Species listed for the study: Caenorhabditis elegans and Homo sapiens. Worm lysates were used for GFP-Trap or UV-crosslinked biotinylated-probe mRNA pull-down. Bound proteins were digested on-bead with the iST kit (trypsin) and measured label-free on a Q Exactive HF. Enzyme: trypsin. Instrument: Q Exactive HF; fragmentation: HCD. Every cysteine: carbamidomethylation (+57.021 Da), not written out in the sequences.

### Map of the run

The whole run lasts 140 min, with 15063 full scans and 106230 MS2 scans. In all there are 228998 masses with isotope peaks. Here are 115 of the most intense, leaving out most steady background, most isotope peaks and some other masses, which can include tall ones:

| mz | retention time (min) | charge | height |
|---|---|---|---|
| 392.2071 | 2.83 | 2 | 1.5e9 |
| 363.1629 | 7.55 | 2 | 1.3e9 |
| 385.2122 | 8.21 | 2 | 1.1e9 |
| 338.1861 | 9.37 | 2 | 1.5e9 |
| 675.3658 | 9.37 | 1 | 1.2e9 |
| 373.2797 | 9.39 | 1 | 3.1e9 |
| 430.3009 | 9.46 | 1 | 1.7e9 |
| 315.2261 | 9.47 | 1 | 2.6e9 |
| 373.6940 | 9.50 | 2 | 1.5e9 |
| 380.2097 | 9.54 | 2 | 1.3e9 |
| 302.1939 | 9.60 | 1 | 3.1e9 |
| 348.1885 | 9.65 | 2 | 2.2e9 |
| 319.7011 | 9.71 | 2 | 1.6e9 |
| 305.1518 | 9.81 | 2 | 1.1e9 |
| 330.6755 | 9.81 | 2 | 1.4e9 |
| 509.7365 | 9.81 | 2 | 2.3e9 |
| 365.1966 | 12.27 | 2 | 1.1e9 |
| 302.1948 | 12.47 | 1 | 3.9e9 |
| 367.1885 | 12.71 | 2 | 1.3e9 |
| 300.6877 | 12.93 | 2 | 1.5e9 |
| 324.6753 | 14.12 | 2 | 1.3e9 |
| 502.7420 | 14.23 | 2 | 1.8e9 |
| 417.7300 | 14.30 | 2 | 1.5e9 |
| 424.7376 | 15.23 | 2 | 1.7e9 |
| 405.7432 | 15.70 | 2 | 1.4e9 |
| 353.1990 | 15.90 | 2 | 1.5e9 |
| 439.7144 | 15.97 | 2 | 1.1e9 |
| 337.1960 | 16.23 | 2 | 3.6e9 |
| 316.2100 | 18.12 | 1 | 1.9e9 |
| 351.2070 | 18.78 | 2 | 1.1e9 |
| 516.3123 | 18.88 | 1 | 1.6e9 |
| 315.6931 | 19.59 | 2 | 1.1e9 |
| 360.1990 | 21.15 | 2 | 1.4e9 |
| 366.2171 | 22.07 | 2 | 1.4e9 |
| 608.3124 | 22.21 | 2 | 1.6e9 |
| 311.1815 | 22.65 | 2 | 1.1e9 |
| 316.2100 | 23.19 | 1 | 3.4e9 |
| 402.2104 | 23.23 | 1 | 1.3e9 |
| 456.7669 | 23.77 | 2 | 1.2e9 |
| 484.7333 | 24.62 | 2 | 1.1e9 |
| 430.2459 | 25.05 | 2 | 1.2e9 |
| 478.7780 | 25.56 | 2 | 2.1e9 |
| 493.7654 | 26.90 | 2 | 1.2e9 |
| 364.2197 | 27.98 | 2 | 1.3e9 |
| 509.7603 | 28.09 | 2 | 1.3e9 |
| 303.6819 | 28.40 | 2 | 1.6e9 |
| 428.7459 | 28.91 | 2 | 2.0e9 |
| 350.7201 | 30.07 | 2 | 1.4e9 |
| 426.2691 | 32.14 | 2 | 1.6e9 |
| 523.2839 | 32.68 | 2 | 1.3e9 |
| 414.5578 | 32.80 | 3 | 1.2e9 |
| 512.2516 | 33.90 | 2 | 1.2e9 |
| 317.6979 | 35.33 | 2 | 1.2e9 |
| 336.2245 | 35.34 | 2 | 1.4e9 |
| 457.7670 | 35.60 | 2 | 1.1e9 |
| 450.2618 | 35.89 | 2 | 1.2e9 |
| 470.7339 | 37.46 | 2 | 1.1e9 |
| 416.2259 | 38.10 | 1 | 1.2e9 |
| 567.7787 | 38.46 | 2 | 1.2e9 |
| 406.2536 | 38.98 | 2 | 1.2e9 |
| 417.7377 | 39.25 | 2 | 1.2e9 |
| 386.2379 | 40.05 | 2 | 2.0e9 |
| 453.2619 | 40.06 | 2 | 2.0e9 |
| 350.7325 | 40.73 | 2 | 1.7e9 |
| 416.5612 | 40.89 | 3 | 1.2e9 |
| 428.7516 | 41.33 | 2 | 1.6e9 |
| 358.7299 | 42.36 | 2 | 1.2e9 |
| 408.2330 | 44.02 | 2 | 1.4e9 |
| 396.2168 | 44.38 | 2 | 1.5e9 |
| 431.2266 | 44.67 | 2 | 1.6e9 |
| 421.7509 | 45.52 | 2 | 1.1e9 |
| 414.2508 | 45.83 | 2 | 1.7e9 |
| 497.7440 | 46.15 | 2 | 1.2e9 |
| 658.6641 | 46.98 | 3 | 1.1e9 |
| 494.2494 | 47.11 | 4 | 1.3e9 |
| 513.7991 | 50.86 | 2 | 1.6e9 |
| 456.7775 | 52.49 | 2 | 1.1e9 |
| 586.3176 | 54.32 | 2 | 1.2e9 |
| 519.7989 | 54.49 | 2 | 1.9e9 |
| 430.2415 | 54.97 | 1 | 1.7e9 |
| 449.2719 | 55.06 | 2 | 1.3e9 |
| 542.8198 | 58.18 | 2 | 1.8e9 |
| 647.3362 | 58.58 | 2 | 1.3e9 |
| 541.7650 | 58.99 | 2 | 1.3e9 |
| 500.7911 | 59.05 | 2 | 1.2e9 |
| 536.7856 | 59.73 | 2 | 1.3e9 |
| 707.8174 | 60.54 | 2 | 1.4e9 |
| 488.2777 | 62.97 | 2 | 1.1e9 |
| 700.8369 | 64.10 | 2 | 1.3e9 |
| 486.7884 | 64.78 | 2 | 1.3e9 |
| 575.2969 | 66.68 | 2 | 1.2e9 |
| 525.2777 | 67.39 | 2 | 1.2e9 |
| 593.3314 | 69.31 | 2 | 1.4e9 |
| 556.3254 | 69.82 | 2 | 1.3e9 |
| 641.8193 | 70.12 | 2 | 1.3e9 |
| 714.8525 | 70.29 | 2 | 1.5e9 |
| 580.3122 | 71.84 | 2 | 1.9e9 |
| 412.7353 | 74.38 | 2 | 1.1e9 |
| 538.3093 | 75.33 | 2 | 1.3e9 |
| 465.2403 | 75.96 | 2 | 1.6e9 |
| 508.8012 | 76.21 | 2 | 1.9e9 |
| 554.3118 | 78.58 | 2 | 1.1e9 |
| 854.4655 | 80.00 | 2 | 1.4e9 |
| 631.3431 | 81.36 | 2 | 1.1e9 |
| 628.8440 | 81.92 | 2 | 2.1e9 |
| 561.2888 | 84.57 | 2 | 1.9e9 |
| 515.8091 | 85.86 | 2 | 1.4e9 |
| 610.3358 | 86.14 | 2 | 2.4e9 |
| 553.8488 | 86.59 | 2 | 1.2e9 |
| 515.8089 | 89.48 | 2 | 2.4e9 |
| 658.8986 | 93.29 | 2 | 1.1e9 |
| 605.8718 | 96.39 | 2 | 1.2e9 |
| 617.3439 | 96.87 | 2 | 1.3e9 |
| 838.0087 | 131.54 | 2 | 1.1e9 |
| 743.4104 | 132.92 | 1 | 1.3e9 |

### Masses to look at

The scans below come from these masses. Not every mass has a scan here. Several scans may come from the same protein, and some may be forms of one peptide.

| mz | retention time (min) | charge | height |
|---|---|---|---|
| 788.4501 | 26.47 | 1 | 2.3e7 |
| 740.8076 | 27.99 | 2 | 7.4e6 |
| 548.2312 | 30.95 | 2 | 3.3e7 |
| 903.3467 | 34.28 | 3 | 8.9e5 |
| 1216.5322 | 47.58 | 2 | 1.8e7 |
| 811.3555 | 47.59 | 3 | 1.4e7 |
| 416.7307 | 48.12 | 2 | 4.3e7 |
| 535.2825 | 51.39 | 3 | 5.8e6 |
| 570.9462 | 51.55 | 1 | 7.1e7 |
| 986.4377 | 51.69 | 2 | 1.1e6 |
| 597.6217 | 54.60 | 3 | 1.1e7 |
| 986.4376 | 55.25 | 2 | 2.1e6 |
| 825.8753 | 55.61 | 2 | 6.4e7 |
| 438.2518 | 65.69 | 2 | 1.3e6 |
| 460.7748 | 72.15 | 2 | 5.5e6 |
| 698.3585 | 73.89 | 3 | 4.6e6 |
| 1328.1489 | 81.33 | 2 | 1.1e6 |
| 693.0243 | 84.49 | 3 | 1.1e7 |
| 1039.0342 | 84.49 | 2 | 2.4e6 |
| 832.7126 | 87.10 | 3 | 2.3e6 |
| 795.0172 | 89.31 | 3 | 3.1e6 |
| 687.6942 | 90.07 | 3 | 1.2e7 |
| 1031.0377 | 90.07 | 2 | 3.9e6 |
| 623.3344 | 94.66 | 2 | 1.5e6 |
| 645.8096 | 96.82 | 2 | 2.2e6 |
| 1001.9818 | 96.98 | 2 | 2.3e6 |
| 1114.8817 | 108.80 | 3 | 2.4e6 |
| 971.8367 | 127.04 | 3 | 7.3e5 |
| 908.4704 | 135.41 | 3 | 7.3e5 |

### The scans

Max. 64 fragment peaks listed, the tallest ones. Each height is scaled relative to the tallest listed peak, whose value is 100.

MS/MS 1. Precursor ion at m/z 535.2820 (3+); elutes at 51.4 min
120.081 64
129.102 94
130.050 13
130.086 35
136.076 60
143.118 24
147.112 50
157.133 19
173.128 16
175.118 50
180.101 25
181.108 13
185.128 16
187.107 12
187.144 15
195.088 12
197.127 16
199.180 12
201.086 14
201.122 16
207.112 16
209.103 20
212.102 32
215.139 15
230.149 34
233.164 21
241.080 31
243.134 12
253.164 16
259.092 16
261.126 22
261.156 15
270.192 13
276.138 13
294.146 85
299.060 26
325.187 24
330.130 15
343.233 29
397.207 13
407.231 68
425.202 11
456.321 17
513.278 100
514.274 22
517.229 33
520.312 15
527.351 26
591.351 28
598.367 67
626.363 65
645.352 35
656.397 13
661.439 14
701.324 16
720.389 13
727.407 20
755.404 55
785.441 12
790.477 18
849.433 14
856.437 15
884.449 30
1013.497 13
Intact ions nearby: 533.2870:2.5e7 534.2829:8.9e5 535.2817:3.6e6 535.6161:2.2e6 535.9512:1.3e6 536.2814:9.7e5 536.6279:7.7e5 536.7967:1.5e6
Identified fragments:
147.11 y(1) +K
294.15 y(2) +M[+15.9949]
407.23 y(3) +I
520.31 y(4) +I
591.35 y(5) +A
720.39 y(6) +E
849.43 y(7) +E
270.19 b(2) +LR
513.28 b(4) +EN
626.36 b(5) +L
755.40 b(6) +E
884.45 b(7) +E
1013.50 b(8) +E
129.10 y(1)-H2O
130.09 y(1)-NH3
230.15 y(2)-CH4SO
276.14 y(2)-H2O
343.23 y(3)-CH4SO
527.35 y(5)-CH4SO
656.40 y(6)-CH4SO
785.44 y(7)-CH4SO
253.16 b(2)-NH3
598.37 a(5)
727.41 a(6)
330.13 EEA internal
Sequence: LRENLEEEAIIM[+15.9949]K
Posterior probability: 99%

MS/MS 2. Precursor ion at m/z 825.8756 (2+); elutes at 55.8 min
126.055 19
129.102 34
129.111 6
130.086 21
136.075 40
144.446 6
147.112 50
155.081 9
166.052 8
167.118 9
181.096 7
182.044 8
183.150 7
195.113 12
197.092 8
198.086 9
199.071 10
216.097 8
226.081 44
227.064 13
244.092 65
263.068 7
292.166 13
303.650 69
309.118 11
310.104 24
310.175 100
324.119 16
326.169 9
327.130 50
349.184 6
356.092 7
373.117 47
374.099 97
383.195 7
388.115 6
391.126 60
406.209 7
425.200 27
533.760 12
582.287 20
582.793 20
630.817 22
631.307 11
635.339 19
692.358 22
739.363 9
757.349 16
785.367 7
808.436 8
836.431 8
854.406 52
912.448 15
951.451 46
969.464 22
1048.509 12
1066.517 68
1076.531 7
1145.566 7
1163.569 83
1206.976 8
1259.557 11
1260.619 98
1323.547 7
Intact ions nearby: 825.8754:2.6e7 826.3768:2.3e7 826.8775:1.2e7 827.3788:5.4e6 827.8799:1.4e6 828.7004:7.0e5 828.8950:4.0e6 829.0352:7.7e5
Identified fragments:
147.11 y(1) +K
310.18 y(2) +Y
425.20 y(3) +D
635.34 y(5) +PI
692.36 y(6) +G
912.45 y(8) +GY
969.46 y(9) +G
1066.52 y(10) +P
533.76 y(10) 2+
1163.57 y(11) +P
582.29 y(11) 2+
1260.62 y(12) +P
630.82 y(12) 2+
244.09 b(2) +QD
391.13 b(3) +M[+15.9949]
129.10 y(1)-H2O
130.09 y(1)-NH3
292.17 y(2)-H2O
951.45 y(9)-H2O
1048.51 y(10)-H2O
1145.57 y(11)-H2O
226.08 b(2)-H2O
227.06 b(2)-NH3
327.13 b(3)-CH4SO
373.12 b(3)-H2O
374.10 b(3)-NH3
216.10 a(2)
155.08 PG internal
167.12 PP-CO internal
195.11 PP internal
263.07 DM[+15.9949] internal
326.17 PID internal
349.18 PPPG internal
406.21 PPPGG internal
136.08 Y immonium
582.79 y(11) 2+ iso1
Sequence: QDM[+15.9949]PPPGGYGPIDYK
Posterior probability: 99%

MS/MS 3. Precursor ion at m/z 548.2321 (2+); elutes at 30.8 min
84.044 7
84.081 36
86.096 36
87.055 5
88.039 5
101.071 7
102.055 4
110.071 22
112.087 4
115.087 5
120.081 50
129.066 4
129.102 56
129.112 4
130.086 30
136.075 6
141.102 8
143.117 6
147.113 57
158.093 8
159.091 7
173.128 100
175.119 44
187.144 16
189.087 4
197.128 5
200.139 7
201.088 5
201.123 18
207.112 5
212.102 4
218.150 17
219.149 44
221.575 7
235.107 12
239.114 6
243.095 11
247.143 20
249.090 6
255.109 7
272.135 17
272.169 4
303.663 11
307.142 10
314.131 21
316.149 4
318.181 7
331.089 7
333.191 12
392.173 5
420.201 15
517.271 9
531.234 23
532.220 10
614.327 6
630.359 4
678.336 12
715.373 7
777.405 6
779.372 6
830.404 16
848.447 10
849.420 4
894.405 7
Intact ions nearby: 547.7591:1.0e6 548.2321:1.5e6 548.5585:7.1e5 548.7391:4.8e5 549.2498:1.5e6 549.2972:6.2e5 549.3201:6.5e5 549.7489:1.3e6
Identified fragments: no ion series assigned
Sequence: no reliable match

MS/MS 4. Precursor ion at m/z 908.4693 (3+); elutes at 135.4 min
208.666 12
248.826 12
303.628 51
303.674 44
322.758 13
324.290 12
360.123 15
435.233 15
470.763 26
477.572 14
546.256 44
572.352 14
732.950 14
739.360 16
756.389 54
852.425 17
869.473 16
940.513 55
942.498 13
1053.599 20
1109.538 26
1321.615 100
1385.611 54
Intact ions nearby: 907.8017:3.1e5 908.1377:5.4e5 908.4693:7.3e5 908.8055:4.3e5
Identified fragments: no ion series assigned
Sequence: unidentified

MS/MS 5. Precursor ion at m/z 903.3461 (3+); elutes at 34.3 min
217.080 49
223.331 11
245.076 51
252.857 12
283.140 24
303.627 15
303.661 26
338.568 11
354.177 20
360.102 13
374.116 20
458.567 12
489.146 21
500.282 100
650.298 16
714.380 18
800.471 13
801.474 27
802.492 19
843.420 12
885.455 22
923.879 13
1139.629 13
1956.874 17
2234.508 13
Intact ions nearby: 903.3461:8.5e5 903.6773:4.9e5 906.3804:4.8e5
Identified fragments:
500.28 y(5)
714.38 y(7) +DV
843.42 y(8) +E
245.08 b(2) +DE
360.10 b(3) +D
489.15 b(4) +E
217.08 a(2)
283.14 PGQ internal
354.18 PGQA internal
374.12 EDE internal
Sequence: DEDEEDEEDKEEDEEEDVPGQAK
Posterior probability: 90%

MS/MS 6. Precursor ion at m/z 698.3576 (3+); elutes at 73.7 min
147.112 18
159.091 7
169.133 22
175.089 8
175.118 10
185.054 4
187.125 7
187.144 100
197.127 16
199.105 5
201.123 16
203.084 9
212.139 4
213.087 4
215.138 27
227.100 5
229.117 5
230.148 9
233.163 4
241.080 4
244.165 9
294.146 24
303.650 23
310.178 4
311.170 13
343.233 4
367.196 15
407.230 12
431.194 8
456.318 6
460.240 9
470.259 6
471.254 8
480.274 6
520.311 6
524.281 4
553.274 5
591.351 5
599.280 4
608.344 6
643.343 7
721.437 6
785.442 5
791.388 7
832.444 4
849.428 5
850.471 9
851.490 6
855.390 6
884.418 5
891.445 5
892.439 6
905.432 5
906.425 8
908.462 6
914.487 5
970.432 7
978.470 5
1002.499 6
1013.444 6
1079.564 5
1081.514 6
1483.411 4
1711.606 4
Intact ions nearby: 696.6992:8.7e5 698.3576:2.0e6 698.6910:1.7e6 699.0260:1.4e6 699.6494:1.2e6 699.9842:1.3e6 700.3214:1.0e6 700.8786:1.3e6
Relative to scan 1, this peptide measures about 489.23 Da heavier. Shared peaks include scan 1's y(1), y(2), y(3), y(4), y(5) and y(7). Moved by the same mass: scan 1's b(4) to 1002.50 (b(8) here).
Identified fragments:
147.11 y(1) +K
294.15 y(2) +M[+15.9949]
407.23 y(3) +I
520.31 y(4) +I
591.35 y(5) +A
849.43 y(7) +EE
978.47 y(8) +E
215.14 b(2) +TL
1002.50 b(8)
230.15 y(2)-CH4SO
343.23 y(3)-CH4SO
456.32 y(4)-CH4SO
785.44 y(7)-CH4SO
197.13 b(2)-H2O
891.45 b(15)-H2O 2+
187.14 a(2)
Sequence: TLQM[+15.9949]LRENLEEEAIIM[+15.9949]K
Posterior probability: 99%

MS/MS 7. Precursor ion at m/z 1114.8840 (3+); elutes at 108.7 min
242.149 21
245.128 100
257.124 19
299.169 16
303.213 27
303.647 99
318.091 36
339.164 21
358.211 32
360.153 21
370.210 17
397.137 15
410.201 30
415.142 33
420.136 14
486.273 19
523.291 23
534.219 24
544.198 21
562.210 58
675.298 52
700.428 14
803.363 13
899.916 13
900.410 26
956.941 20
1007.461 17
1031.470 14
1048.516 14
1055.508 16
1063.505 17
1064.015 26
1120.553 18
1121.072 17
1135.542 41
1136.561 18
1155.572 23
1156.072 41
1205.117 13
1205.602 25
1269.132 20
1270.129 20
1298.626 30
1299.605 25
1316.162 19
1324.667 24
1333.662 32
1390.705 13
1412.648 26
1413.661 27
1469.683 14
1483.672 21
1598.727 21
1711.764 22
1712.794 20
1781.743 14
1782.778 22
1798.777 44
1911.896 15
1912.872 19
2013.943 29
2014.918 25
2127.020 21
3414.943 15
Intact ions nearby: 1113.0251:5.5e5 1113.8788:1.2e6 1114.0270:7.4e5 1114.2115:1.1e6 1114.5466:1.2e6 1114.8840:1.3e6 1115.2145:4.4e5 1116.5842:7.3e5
Identified fragments:
303.21 y(2) +RK
1048.52 y(8)
1135.54 y(9) +S
1298.63 y(10) +Y
1412.65 y(11) +N
1483.67 y(12) +A
1598.73 y(13) +N[+0.9840]
1712.79 y(14) +N
900.41 y(15) 2+ +S
1912.87 y(16) +L
956.94 y(16) 2+
2013.94 y(17) +T
1007.46 y(17) 2+
2127.02 y(18) +L
1064.02 y(18) 2+
1120.55 y(19) 2+ +L
1156.07 y(20) 2+ +A
1205.60 y(21) 2+ +V
1333.66 y(23) 2+ +QQ
318.09 b(3) +SDD
415.14 b(4) +P
562.21 b(5) +F
675.30 b(6) +I
803.36 b(7) +Q
1782.78 y(15)-NH3
1055.51 y(18)-NH3 2+
1324.67 y(23)-H2O 2+
397.14 b(4)-H2O
544.20 b(5)-H2O
1911.90 b(18)-NH3
534.22 a(5)
242.15 IQ internal
245.13 PF internal
257.12 QQ internal
299.17 QVA internal
358.21 PFI internal
360.15 DPF internal
370.21 IQQ internal
486.27 PFIQ internal
1413.66 y(11) iso1
Sequence: SDDPFIQQVALLTLSNN[+0.9840]ANYSCNQETIRK at M+2
Posterior probability: 80%
Could also be: SDDPFIQQVALLTLSN[+0.9840]NANYSCNQETIRK at M+2 10%; something else 10%

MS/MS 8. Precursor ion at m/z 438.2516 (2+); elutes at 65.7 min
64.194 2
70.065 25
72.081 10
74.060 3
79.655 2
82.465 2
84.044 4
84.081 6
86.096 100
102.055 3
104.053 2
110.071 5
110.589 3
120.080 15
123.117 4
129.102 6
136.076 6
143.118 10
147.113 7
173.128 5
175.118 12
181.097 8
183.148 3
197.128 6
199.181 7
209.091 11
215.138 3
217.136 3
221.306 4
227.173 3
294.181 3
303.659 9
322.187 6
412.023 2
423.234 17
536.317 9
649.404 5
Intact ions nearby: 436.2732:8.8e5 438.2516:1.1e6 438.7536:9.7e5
Identified fragments:
175.12 y(1) +R
322.19 y(2) +F
423.23 y(3) +T
536.32 y(4) +L
649.40 y(5) +L
209.09 b(2)-H2O
102.06 a(1)
197.13 LT-H2O internal
199.18 LL-CO internal
215.14 LT internal
227.17 LL internal
70.07 P immonium
74.06 T immonium
84.04 E-H2O immonium
86.10 L/I immonium
120.08 F immonium
Sequence: EPLLTFR
Posterior probability: 99%

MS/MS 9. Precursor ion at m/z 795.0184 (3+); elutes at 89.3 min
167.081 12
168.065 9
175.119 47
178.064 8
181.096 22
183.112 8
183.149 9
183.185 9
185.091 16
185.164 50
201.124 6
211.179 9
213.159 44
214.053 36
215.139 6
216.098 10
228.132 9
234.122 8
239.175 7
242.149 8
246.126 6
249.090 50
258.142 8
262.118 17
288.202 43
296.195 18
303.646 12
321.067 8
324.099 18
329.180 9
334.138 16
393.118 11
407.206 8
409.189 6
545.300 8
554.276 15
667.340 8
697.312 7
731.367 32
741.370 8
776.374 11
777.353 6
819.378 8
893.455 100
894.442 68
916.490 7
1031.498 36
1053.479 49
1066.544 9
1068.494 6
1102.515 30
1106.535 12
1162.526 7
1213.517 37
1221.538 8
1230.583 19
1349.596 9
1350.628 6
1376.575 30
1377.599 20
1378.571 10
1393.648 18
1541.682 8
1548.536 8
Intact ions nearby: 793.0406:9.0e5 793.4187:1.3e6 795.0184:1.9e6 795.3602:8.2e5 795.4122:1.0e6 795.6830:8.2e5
Identified fragments:
175.12 y(1) +R
545.30 y(4) +QLE
731.37 y(6) +GE
1230.58 y(10)
1393.65 y(11) +Y
249.09 b(2) +TM[+15.9949]
185.09 b(2)-CH4SO
334.14 FDA internal
409.19 FNF internal
Sequence: TM[+15.9949]FNFDAFYQAHYGEQLER
Posterior probability: 99%

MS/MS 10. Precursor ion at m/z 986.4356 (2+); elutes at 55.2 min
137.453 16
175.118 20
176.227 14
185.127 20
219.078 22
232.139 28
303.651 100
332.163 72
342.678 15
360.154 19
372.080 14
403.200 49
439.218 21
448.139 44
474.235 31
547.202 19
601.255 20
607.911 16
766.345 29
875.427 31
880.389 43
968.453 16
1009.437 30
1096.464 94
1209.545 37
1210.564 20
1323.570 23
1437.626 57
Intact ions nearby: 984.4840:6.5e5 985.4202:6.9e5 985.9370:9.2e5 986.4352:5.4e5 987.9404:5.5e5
Identified fragments:
175.12 y(1) +R
232.14 y(2) +G
474.24 y(4) +NQ
766.35 y(6) +YE
880.39 y(7) +N
1009.44 y(8) +E
1096.46 y(9) +S
1209.55 y(10) +L
1323.57 y(11) +N
1437.63 y(12) +N
185.13 b(2) +AL
332.16 b(3) +M[+15.9949]
403.20 b(4) +A
219.08 M[+15.9949]A internal
Sequence: ALM[+15.9949]AMNNLSENYENQGR at M+1
Posterior probability: 99%

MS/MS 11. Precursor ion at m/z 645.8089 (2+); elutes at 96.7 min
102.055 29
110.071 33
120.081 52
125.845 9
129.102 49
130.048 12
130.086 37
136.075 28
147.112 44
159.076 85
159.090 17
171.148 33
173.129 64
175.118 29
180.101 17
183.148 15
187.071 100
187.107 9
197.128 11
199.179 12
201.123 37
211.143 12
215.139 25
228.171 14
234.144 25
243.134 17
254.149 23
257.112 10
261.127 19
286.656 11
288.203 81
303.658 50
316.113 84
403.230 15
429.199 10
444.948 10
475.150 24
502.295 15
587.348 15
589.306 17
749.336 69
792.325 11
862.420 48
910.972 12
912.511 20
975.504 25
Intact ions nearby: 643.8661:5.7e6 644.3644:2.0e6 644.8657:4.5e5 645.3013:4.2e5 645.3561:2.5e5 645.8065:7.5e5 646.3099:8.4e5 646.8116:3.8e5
Identified fragments:
175.12 y(1) +R
288.20 y(2) +L
403.23 y(3) +D
589.31 y(4) +W
749.34 y(5) +C
862.42 y(6) +L
975.50 y(7) +L
187.07 b(2) +DA
316.11 b(3) +E
429.20 b(4) +L
159.08 a(2)
215.14 EL-CO internal
243.13 EL internal
102.06 E immonium
159.09 W immonium
Sequence: DAELLCWDLR
Posterior probability: 99%

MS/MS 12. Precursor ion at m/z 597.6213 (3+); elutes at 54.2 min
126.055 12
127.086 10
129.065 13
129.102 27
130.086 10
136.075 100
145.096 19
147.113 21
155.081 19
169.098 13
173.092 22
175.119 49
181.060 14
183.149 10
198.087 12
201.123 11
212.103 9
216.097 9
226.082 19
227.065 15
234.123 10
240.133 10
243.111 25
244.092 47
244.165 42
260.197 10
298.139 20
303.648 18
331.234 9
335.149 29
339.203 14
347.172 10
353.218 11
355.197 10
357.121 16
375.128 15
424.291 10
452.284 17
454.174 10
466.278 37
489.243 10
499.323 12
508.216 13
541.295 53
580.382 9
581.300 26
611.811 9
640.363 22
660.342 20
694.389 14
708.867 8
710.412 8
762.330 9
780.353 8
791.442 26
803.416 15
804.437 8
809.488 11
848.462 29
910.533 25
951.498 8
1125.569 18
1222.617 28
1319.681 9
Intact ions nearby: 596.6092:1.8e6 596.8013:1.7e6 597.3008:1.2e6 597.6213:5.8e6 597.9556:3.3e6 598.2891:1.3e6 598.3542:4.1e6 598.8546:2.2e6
Identified fragments:
175.12 y(1) +R
466.28 y(3) +YK
581.30 y(4) +D
694.39 y(5) +I
791.44 y(6) +P
848.46 y(7) +G
1125.57 y(10) +GGY
1222.62 y(11) +P
611.81 y(11) 2+
1319.68 y(12) +P
660.34 y(12) 2+
708.87 y(13) 2+ +P
244.09 b(2) +QD
375.13 b(3) +M
226.08 b(2)-H2O
227.07 b(2)-NH3
357.12 b(3)-H2O
454.17 b(4)-H2O
762.33 b(8)-H2O
216.10 a(2)
127.09 PG-CO internal
155.08 PG internal
212.10 PGG internal
136.08 Y immonium
Sequence: QDMPPPGGYGPIDYKR
Posterior probability: 99%

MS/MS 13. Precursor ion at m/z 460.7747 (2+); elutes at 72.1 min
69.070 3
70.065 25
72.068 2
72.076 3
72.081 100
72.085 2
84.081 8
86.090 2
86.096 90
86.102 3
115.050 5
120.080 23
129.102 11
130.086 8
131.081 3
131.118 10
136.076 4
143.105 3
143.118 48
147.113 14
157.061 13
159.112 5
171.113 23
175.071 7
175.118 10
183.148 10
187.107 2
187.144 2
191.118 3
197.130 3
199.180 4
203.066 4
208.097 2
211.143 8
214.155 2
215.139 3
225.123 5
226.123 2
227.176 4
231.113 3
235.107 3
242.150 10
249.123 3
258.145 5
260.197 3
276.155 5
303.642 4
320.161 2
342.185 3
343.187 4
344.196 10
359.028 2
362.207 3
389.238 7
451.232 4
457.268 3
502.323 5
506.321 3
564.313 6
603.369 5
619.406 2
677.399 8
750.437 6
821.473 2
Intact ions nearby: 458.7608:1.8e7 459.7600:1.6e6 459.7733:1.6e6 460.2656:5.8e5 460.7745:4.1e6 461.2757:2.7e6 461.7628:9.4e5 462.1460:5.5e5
Identified fragments:
147.11 y(1) +K
276.16 y(2) +E
389.24 y(3) +L
502.32 y(4) +L
603.37 y(5) +T
750.44 y(6) +F
821.47 y(7) +A
171.11 b(2) +VA
129.10 y(1)-H2O
130.09 y(1)-NH3
258.15 y(2)-H2O
143.12 a(2)
187.14 TL-CO internal
197.13 TL-H2O internal
199.18 LL-CO internal
215.14 TL internal
227.18 LL internal
231.11 FT-H2O internal
249.12 FT internal
320.16 AFT internal
344.20 FTL-H2O internal
362.21 FTL internal
72.08 V immonium
84.08 K-NH3 immonium
86.10 L/I immonium
120.08 F immonium
Sequence: VAFTLLEK
Posterior probability: 99%

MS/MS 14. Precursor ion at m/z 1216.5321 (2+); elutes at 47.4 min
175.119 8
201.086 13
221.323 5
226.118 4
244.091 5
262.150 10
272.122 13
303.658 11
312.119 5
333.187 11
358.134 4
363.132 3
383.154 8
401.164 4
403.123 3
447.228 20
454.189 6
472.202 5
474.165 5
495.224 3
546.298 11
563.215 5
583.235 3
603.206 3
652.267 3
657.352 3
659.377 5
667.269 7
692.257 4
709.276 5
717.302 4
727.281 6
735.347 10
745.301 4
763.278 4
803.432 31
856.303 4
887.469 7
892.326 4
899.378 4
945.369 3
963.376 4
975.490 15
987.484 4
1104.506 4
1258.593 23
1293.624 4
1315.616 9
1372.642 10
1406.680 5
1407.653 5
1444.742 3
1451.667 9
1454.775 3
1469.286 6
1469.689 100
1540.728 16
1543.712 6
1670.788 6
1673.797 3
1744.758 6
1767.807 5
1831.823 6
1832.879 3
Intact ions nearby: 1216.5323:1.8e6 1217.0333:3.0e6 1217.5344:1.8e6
Identified fragments:
175.12 y(1) +R
262.15 y(2) +S
333.19 y(3) +A
447.23 y(4) +N
546.30 y(5) +V
659.38 y(6) +L
803.43 y(8) +GS
975.49 y(10) +GD
1104.51 y(11) +E
1258.59 y(13) +PG
1315.62 y(14) +G
1372.64 y(15) +G
1469.69 y(16) +P
735.35 y(16) 2+
1540.73 y(17) +A
1744.76 y(19) +GM[+15.9949]
1831.82 y(20) +S
201.09 b(2) +EA
272.12 b(3) +A
401.16 b(4) +E
472.20 b(5) +A
745.30 b(8) +ESG
892.33 b(9) +M[+15.9949]
963.38 b(10) +A
1451.67 y(16)-H2O
1767.81 y(20)-CH4SO
383.15 b(4)-H2O
454.19 b(5)-H2O
583.24 b(6)-H2O
727.28 b(8)-H2O
945.37 b(10)-H2O
717.30 a(8)
226.12 APG internal
244.09 GEG internal
363.13 SGM[+15.9949]A internal
Sequence: EAAEAESGM[+15.9949]APGGPGEGDGSLVNASR
Posterior probability: 99%

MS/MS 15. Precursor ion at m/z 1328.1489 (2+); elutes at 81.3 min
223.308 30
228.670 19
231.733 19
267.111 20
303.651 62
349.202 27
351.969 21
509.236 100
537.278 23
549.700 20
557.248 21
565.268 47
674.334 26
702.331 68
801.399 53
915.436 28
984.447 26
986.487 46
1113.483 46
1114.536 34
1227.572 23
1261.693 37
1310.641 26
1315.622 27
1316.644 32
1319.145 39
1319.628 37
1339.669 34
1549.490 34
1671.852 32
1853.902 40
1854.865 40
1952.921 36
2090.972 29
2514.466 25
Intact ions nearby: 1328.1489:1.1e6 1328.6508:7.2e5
Identified fragments:
349.20 y(3) +TTK
509.24 y(4) +C
984.45 y(9)
1113.48 y(10) +E
1339.67 y(12) +LI
1853.90 y(17)
565.27 b(5)
702.33 b(6) +H
801.40 b(7) +V
915.44 b(8) +N
986.49 b(9) +A
1315.62 b(12) +TLD
537.28 a(5)
674.33 a(6)
1319.15 precursor-NH3 2+
Sequence: ALNEHHVNATLDLIEGSMTVCTTK at M+1
Posterior probability: 90%

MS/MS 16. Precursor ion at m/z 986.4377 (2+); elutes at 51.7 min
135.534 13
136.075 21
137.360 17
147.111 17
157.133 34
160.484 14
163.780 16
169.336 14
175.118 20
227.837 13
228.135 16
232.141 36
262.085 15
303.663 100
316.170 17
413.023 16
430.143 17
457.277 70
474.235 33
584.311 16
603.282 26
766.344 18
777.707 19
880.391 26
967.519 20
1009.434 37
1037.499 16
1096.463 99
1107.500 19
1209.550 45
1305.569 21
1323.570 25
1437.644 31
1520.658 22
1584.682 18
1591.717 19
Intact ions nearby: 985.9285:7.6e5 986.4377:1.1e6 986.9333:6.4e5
Identified fragments:
175.12 y(1) +R
232.14 y(2) +G
474.24 y(4) +NQ
603.28 y(5) +E
766.34 y(6) +Y
880.39 y(7) +N
1009.43 y(8) +E
1096.46 y(9) +S
1209.55 y(10) +L
1323.57 y(11) +N
1437.64 y(12) +N
1584.68 y(13) +M[+15.9949]
316.17 b(3) +ALM
1305.57 y(11)-H2O
1591.72 y(14)-CH4SO
157.13 a(2)
228.14 NL internal
262.09 M[+15.9949]N internal
136.08 Y immonium
Sequence: ALMAM[+15.9949]NNLSENYENQGR at M+1
Posterior probability: 98%

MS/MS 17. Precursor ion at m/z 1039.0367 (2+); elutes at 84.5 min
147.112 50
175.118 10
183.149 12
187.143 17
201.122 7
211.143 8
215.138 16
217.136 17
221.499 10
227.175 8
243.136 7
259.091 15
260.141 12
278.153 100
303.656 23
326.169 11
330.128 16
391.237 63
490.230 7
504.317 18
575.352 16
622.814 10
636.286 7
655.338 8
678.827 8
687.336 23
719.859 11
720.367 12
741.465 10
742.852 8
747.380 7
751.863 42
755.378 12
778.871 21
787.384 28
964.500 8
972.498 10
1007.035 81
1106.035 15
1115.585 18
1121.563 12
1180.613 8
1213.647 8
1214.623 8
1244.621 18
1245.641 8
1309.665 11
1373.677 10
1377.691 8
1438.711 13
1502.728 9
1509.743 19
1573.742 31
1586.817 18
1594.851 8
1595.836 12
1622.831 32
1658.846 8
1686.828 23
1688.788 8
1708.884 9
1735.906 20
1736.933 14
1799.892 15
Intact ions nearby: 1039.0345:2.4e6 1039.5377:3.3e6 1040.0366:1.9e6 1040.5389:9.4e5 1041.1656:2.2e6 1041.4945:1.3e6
Against scan 6, the neutral mass is about 15.99 Da lighter. Shared peaks include that scan's b(2) and y(1). Shifted by that mass: that scan's y(2) to 278.15, y(3) to 391.24, y(4) to 504.32, y(5) to 575.35.
Identified fragments:
147.11 y(1) +K
278.15 y(2) +M
391.24 y(3) +I
504.32 y(4) +I
575.35 y(5) +A
215.14 b(2) +TL
490.23 b(4) +QM[+15.9949]
1115.59 b(9)
1244.62 b(10) +E
622.81 b(10) 2+
1373.68 b(11) +E
687.34 b(11) 2+
1502.73 b(12) +E
751.86 b(12) 2+
1573.74 b(13) +A
787.38 b(13) 2+
1686.83 b(14) +I
1799.89 b(15) +I
260.14 y(2)-H2O
326.17 b(3)-NH3
1309.67 b(11)-CH4SO
678.83 b(11)-NH3 2+
1438.71 b(12)-CH4SO
742.85 b(12)-H2O 2+
1509.74 b(13)-CH4SO
778.87 b(13)-NH3 2+
1622.83 b(14)-CH4SO
1735.91 b(15)-CH4SO
187.14 a(2)
1007.04 precursor-CH4SO 2+
227.18 II internal
259.09 EE internal
330.13 EEA internal
Sequence: TLQM[+15.9949]LRENLEEEAIIMK
Posterior probability: 99%

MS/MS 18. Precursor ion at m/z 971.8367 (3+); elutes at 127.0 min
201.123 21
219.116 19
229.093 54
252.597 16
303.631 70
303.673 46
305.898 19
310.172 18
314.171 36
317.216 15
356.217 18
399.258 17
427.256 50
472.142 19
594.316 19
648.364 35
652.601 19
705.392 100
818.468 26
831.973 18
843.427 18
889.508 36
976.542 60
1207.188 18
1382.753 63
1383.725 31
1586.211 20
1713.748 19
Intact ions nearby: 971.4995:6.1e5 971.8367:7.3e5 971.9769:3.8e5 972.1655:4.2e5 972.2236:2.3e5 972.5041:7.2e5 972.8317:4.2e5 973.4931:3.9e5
Identified fragments:
317.22 y(3) +GLK
648.36 y(6) +PFS
705.39 y(7) +G
818.47 y(8) +I
889.51 y(9) +A
976.54 y(10) +S
314.17 b(3) +ALE
427.26 b(4) +L
399.26 a(4)
356.22 LEL internal
Sequence: ALELLTNCYIM[+15.9949]VQGNTVSAIGPFSGLK at M+1
Posterior probability: 85%
Could also be: something else 15%

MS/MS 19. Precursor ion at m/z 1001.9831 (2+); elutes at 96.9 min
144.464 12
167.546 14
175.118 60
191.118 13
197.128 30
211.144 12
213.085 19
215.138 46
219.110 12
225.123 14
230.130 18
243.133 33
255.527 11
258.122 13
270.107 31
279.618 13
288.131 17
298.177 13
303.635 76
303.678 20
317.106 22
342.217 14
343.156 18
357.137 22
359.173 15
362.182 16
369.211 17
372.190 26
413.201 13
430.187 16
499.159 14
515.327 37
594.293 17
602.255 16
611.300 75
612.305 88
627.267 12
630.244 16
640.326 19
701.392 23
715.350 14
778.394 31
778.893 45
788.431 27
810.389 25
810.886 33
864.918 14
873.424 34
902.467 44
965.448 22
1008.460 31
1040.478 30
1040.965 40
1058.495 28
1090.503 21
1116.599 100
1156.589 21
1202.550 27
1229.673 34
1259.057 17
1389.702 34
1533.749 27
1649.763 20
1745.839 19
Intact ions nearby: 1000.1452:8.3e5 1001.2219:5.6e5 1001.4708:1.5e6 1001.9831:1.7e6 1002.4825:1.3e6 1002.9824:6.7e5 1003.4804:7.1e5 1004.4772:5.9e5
Identified fragments:
175.12 y(1) +R
515.33 y(4) +NIL
701.39 y(6) +AD
788.43 y(7) +S
902.47 y(8) +N
1116.60 y(10) +LT
1229.67 y(11) +I
1389.70 y(12) +C
1533.75 y(14) +GS
1745.84 y(16) +PD
873.42 y(16) 2+
258.12 b(2) +WA
864.92 y(16)-NH3 2+
230.13 a(2)
270.11 PDG internal
357.14 PDGS internal
Sequence: WAPDGSCILTNSADNILR
Posterior probability: 99%

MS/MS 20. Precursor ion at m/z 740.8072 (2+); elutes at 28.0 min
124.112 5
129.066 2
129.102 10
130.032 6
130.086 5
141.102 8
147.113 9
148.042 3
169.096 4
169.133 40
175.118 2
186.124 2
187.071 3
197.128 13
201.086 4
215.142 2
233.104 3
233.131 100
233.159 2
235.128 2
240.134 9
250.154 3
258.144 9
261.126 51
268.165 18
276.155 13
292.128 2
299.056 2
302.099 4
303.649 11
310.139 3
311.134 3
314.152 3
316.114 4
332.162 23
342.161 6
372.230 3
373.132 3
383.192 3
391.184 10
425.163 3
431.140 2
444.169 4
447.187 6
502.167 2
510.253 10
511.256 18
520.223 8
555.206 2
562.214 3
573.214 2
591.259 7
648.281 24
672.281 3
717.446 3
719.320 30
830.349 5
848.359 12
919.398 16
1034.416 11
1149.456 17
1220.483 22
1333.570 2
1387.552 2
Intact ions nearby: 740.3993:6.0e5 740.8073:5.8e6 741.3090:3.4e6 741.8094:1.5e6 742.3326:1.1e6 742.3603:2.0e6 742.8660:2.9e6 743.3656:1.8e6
Identified fragments:
147.11 y(1) +K
276.16 y(2) +E
391.18 y(3) +D
520.22 y(4) +E
591.26 y(5) +A
648.28 y(6) +G
719.32 y(7) +A
848.36 y(8) +E
919.40 y(9) +A
1034.42 y(10) +D
1149.46 y(11) +D
1220.48 y(12) +A
1333.57 y(13) +L
261.13 b(2) +M[+15.9949]L
332.16 b(3) +A
447.19 b(4) +D
562.21 b(5) +D
129.10 y(1)-H2O
130.09 y(1)-NH3
258.14 y(2)-H2O
830.35 y(8)-H2O
197.13 b(2)-CH4SO
268.17 b(3)-CH4SO
314.15 b(3)-H2O
383.19 b(4)-CH4SO
233.13 a(2)
129.07 AG internal
187.07 AD internal
201.09 AE internal
302.10 ADD internal
316.11 DAE internal
373.13 ADDA internal
431.14 DDAE internal
Sequence: M[+15.9949]LADDAEAGAEDEK
Posterior probability: 99%

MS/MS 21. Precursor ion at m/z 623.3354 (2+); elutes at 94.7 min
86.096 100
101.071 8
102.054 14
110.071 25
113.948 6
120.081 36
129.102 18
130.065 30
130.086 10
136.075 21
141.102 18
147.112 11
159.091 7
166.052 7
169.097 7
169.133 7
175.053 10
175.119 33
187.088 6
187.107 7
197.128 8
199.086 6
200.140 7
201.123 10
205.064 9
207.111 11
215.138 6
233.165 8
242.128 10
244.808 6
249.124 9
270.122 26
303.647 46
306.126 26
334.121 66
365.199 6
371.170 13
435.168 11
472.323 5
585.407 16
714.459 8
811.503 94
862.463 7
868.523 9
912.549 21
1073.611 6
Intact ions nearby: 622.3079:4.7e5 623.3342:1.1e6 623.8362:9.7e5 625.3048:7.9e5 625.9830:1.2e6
Identified fragments:
175.12 y(1) +R
472.32 y(4) +AIL
585.41 y(5) +L
811.50 y(7) +PE
912.55 y(8) +T
334.12 b(2) +M[+15.9949]W
435.17 b(3) +T
270.12 b(2)-CH4SO
371.17 b(3)-CH4SO
306.13 a(2)
86.10 L/I immonium
102.05 E immonium
159.09 W immonium
Sequence: M[+15.9949]WTPELAILR
Posterior probability: 99%

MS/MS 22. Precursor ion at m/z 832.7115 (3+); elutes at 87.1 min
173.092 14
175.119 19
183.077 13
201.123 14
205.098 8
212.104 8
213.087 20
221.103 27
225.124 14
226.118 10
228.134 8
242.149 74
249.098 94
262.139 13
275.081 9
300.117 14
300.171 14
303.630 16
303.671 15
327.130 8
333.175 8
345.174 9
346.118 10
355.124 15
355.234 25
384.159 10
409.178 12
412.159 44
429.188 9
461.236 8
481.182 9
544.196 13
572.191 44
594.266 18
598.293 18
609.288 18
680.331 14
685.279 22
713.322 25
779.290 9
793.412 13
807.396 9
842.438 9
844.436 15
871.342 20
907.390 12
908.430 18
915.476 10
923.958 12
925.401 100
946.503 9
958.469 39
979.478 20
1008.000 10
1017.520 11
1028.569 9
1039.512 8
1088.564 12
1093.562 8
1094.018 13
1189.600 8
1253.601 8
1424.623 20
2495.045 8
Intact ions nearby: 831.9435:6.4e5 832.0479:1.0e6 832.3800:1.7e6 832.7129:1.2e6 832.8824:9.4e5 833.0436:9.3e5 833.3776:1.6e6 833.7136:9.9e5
Identified fragments:
333.18 y(3) +GEK
461.24 y(4) +Q
598.29 y(5) +H
713.32 y(6) +D
925.40 y(8) +PD
1424.62 y(13)
242.15 b(2) +LQ
355.23 b(3) +L
907.39 y(8)-H2O
225.12 b(2)-NH3
226.12 GAP internal
275.08 CGG internal
300.12 PDS internal
346.12 CGGA internal
Sequence: LQLWWCGGAPDSSIPDDHQGEK
Posterior probability: 90%

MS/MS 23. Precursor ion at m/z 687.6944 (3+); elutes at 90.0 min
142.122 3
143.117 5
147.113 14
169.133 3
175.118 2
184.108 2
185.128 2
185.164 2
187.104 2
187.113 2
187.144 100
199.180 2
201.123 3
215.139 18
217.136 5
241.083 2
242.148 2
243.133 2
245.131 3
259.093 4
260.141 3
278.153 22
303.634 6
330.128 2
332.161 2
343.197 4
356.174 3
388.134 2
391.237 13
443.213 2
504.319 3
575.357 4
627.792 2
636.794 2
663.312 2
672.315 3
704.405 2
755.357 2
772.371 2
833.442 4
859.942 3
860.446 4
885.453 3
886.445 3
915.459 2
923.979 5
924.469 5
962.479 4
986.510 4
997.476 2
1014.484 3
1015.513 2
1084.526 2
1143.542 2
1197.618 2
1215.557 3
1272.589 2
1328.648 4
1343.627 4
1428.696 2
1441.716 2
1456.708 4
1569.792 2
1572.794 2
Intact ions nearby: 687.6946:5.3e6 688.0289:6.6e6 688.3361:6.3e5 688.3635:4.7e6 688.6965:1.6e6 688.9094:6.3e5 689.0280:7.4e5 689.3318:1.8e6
Relative to scan 17, this peptide measures about 16.00 Da lighter. Shared peaks include scan 17's b(2), y(1), y(2), y(3), y(4) and y(5).
Identified fragments:
147.11 y(1) +K
278.15 y(2) +M
391.24 y(3) +I
504.32 y(4) +I
575.36 y(5) +A
704.41 y(6) +E
833.44 y(7) +E
962.48 y(8) +E
859.94 y(14) 2+
923.98 y(15) 2+ +Q
215.14 b(2) +TL
343.20 b(3) +Q
986.51 b(8)
260.14 y(2)-H2O
915.46 y(15)-NH3 2+
187.14 a(2)
185.13 AI internal
217.14 ML-CO internal
241.08 EE-H2O internal
242.15 LQ internal
243.13 LE internal
245.13 ML internal
259.09 EE internal
330.13 EEA internal
388.13 EEE internal
443.21 EEAI internal
860.45 y(14) 2+ iso1
Sequence: TLQMLRENLEEEAIIMK
Posterior probability: 99%

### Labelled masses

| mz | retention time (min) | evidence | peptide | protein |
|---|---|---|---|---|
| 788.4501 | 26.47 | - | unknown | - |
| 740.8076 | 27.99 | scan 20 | M[+15.9949]LADDAEAGAEDEK | ZC3H4 |
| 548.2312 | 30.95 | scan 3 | unknown | - |
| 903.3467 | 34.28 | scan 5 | DEDEEDEEDKEEDEEEDVPGQAK | CALR |
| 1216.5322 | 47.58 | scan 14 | EAAEAESGM[+15.9949]APGGPGEGDGSLVNASR | DHX30 |
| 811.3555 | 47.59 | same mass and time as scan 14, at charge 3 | EAAEAESGM[+15.9949]APGGPGEGDGSLVNASR | DHX30 |
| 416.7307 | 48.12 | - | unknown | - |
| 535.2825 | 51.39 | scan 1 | LRENLEEEAIIM[+15.9949]K | NDUFA13 |
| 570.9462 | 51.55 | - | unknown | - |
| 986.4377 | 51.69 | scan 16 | ALMAM[+15.9949]NNLSENYENQGR at M+1 | ARMCX2 |
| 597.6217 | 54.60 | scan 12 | QDMPPPGGYGPIDYKR | NDUFA13 |
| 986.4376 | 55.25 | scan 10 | ALM[+15.9949]AMNNLSENYENQGR at M+1 | ARMCX2 |
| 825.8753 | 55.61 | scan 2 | QDM[+15.9949]PPPGGYGPIDYK | NDUFA13 |
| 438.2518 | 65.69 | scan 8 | EPLLTFR | RACGAP1 |
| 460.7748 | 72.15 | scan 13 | VAFTLLEK | YKT6 |
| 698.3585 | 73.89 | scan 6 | TLQM[+15.9949]LRENLEEEAIIM[+15.9949]K | NDUFA13 |
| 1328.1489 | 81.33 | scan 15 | ALNEHHVNATLDLIEGSMTVCTTK at M+1 | KRR1 |
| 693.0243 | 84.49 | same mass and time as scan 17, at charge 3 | TLQM[+15.9949]LRENLEEEAIIMK | NDUFA13 |
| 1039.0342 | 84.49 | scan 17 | TLQM[+15.9949]LRENLEEEAIIMK | NDUFA13 |
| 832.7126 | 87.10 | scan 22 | LQLWWCGGAPDSSIPDDHQGEK | WRAP53 |
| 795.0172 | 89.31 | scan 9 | TM[+15.9949]FNFDAFYQAHYGEQLER | DNAJC30 |
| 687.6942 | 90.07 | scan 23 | TLQMLRENLEEEAIIMK | NDUFA13 |
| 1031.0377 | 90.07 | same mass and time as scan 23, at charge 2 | TLQMLRENLEEEAIIMK | NDUFA13 |
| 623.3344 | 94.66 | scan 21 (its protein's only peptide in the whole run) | M[+15.9949]WTPELAILR | TTC27 (rests on one peptide) |
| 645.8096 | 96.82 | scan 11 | DAELLCWDLR | WRAP53 |
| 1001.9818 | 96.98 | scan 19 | WAPDGSCILTNSADNILR | WRAP53 |
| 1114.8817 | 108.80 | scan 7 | SDDPFIQQVALLTLSNN[+0.9840]ANYSCNQETIRK at M+2 (uncertain) | ARMCX2 |
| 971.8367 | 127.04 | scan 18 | ALELLTNCYIM[+15.9949]VQGNTVSAIGPFSGLK at M+1 | KRR1 |
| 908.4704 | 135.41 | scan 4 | unknown | - |

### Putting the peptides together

- Scans 1, 2, 6, 12, 17 and 23: 4 peptides of NADH dehydrogenase [ubiquinone] 1 alpha subcomplex subunit 13 (NDUFA13, Q9P0J0, Homo sapiens). These scans cover residues 8-23 and 83-99 of its 144 residues.
- Scans 7, 10 and 16: 2 peptides of Armadillo repeat-containing X-linked protein 2 (ARMCX2, Q7L311, Homo sapiens). These scans cover residues 398-426 and 448-464 of its 632 residues.
- Scans 11, 19 and 22: 3 peptides of Telomerase Cajal body protein 1 (WRAP53, Q9BUR4, Homo sapiens). These scans cover residues 177-194, 389-398 and 514-535 of its 548 residues.
- Scans 15 and 18: 2 peptides of KRR1 small subunit processome component homolog (KRR1, Q13601, Homo sapiens). These scans cover residues 82-105 and 174-200 of its 381 residues.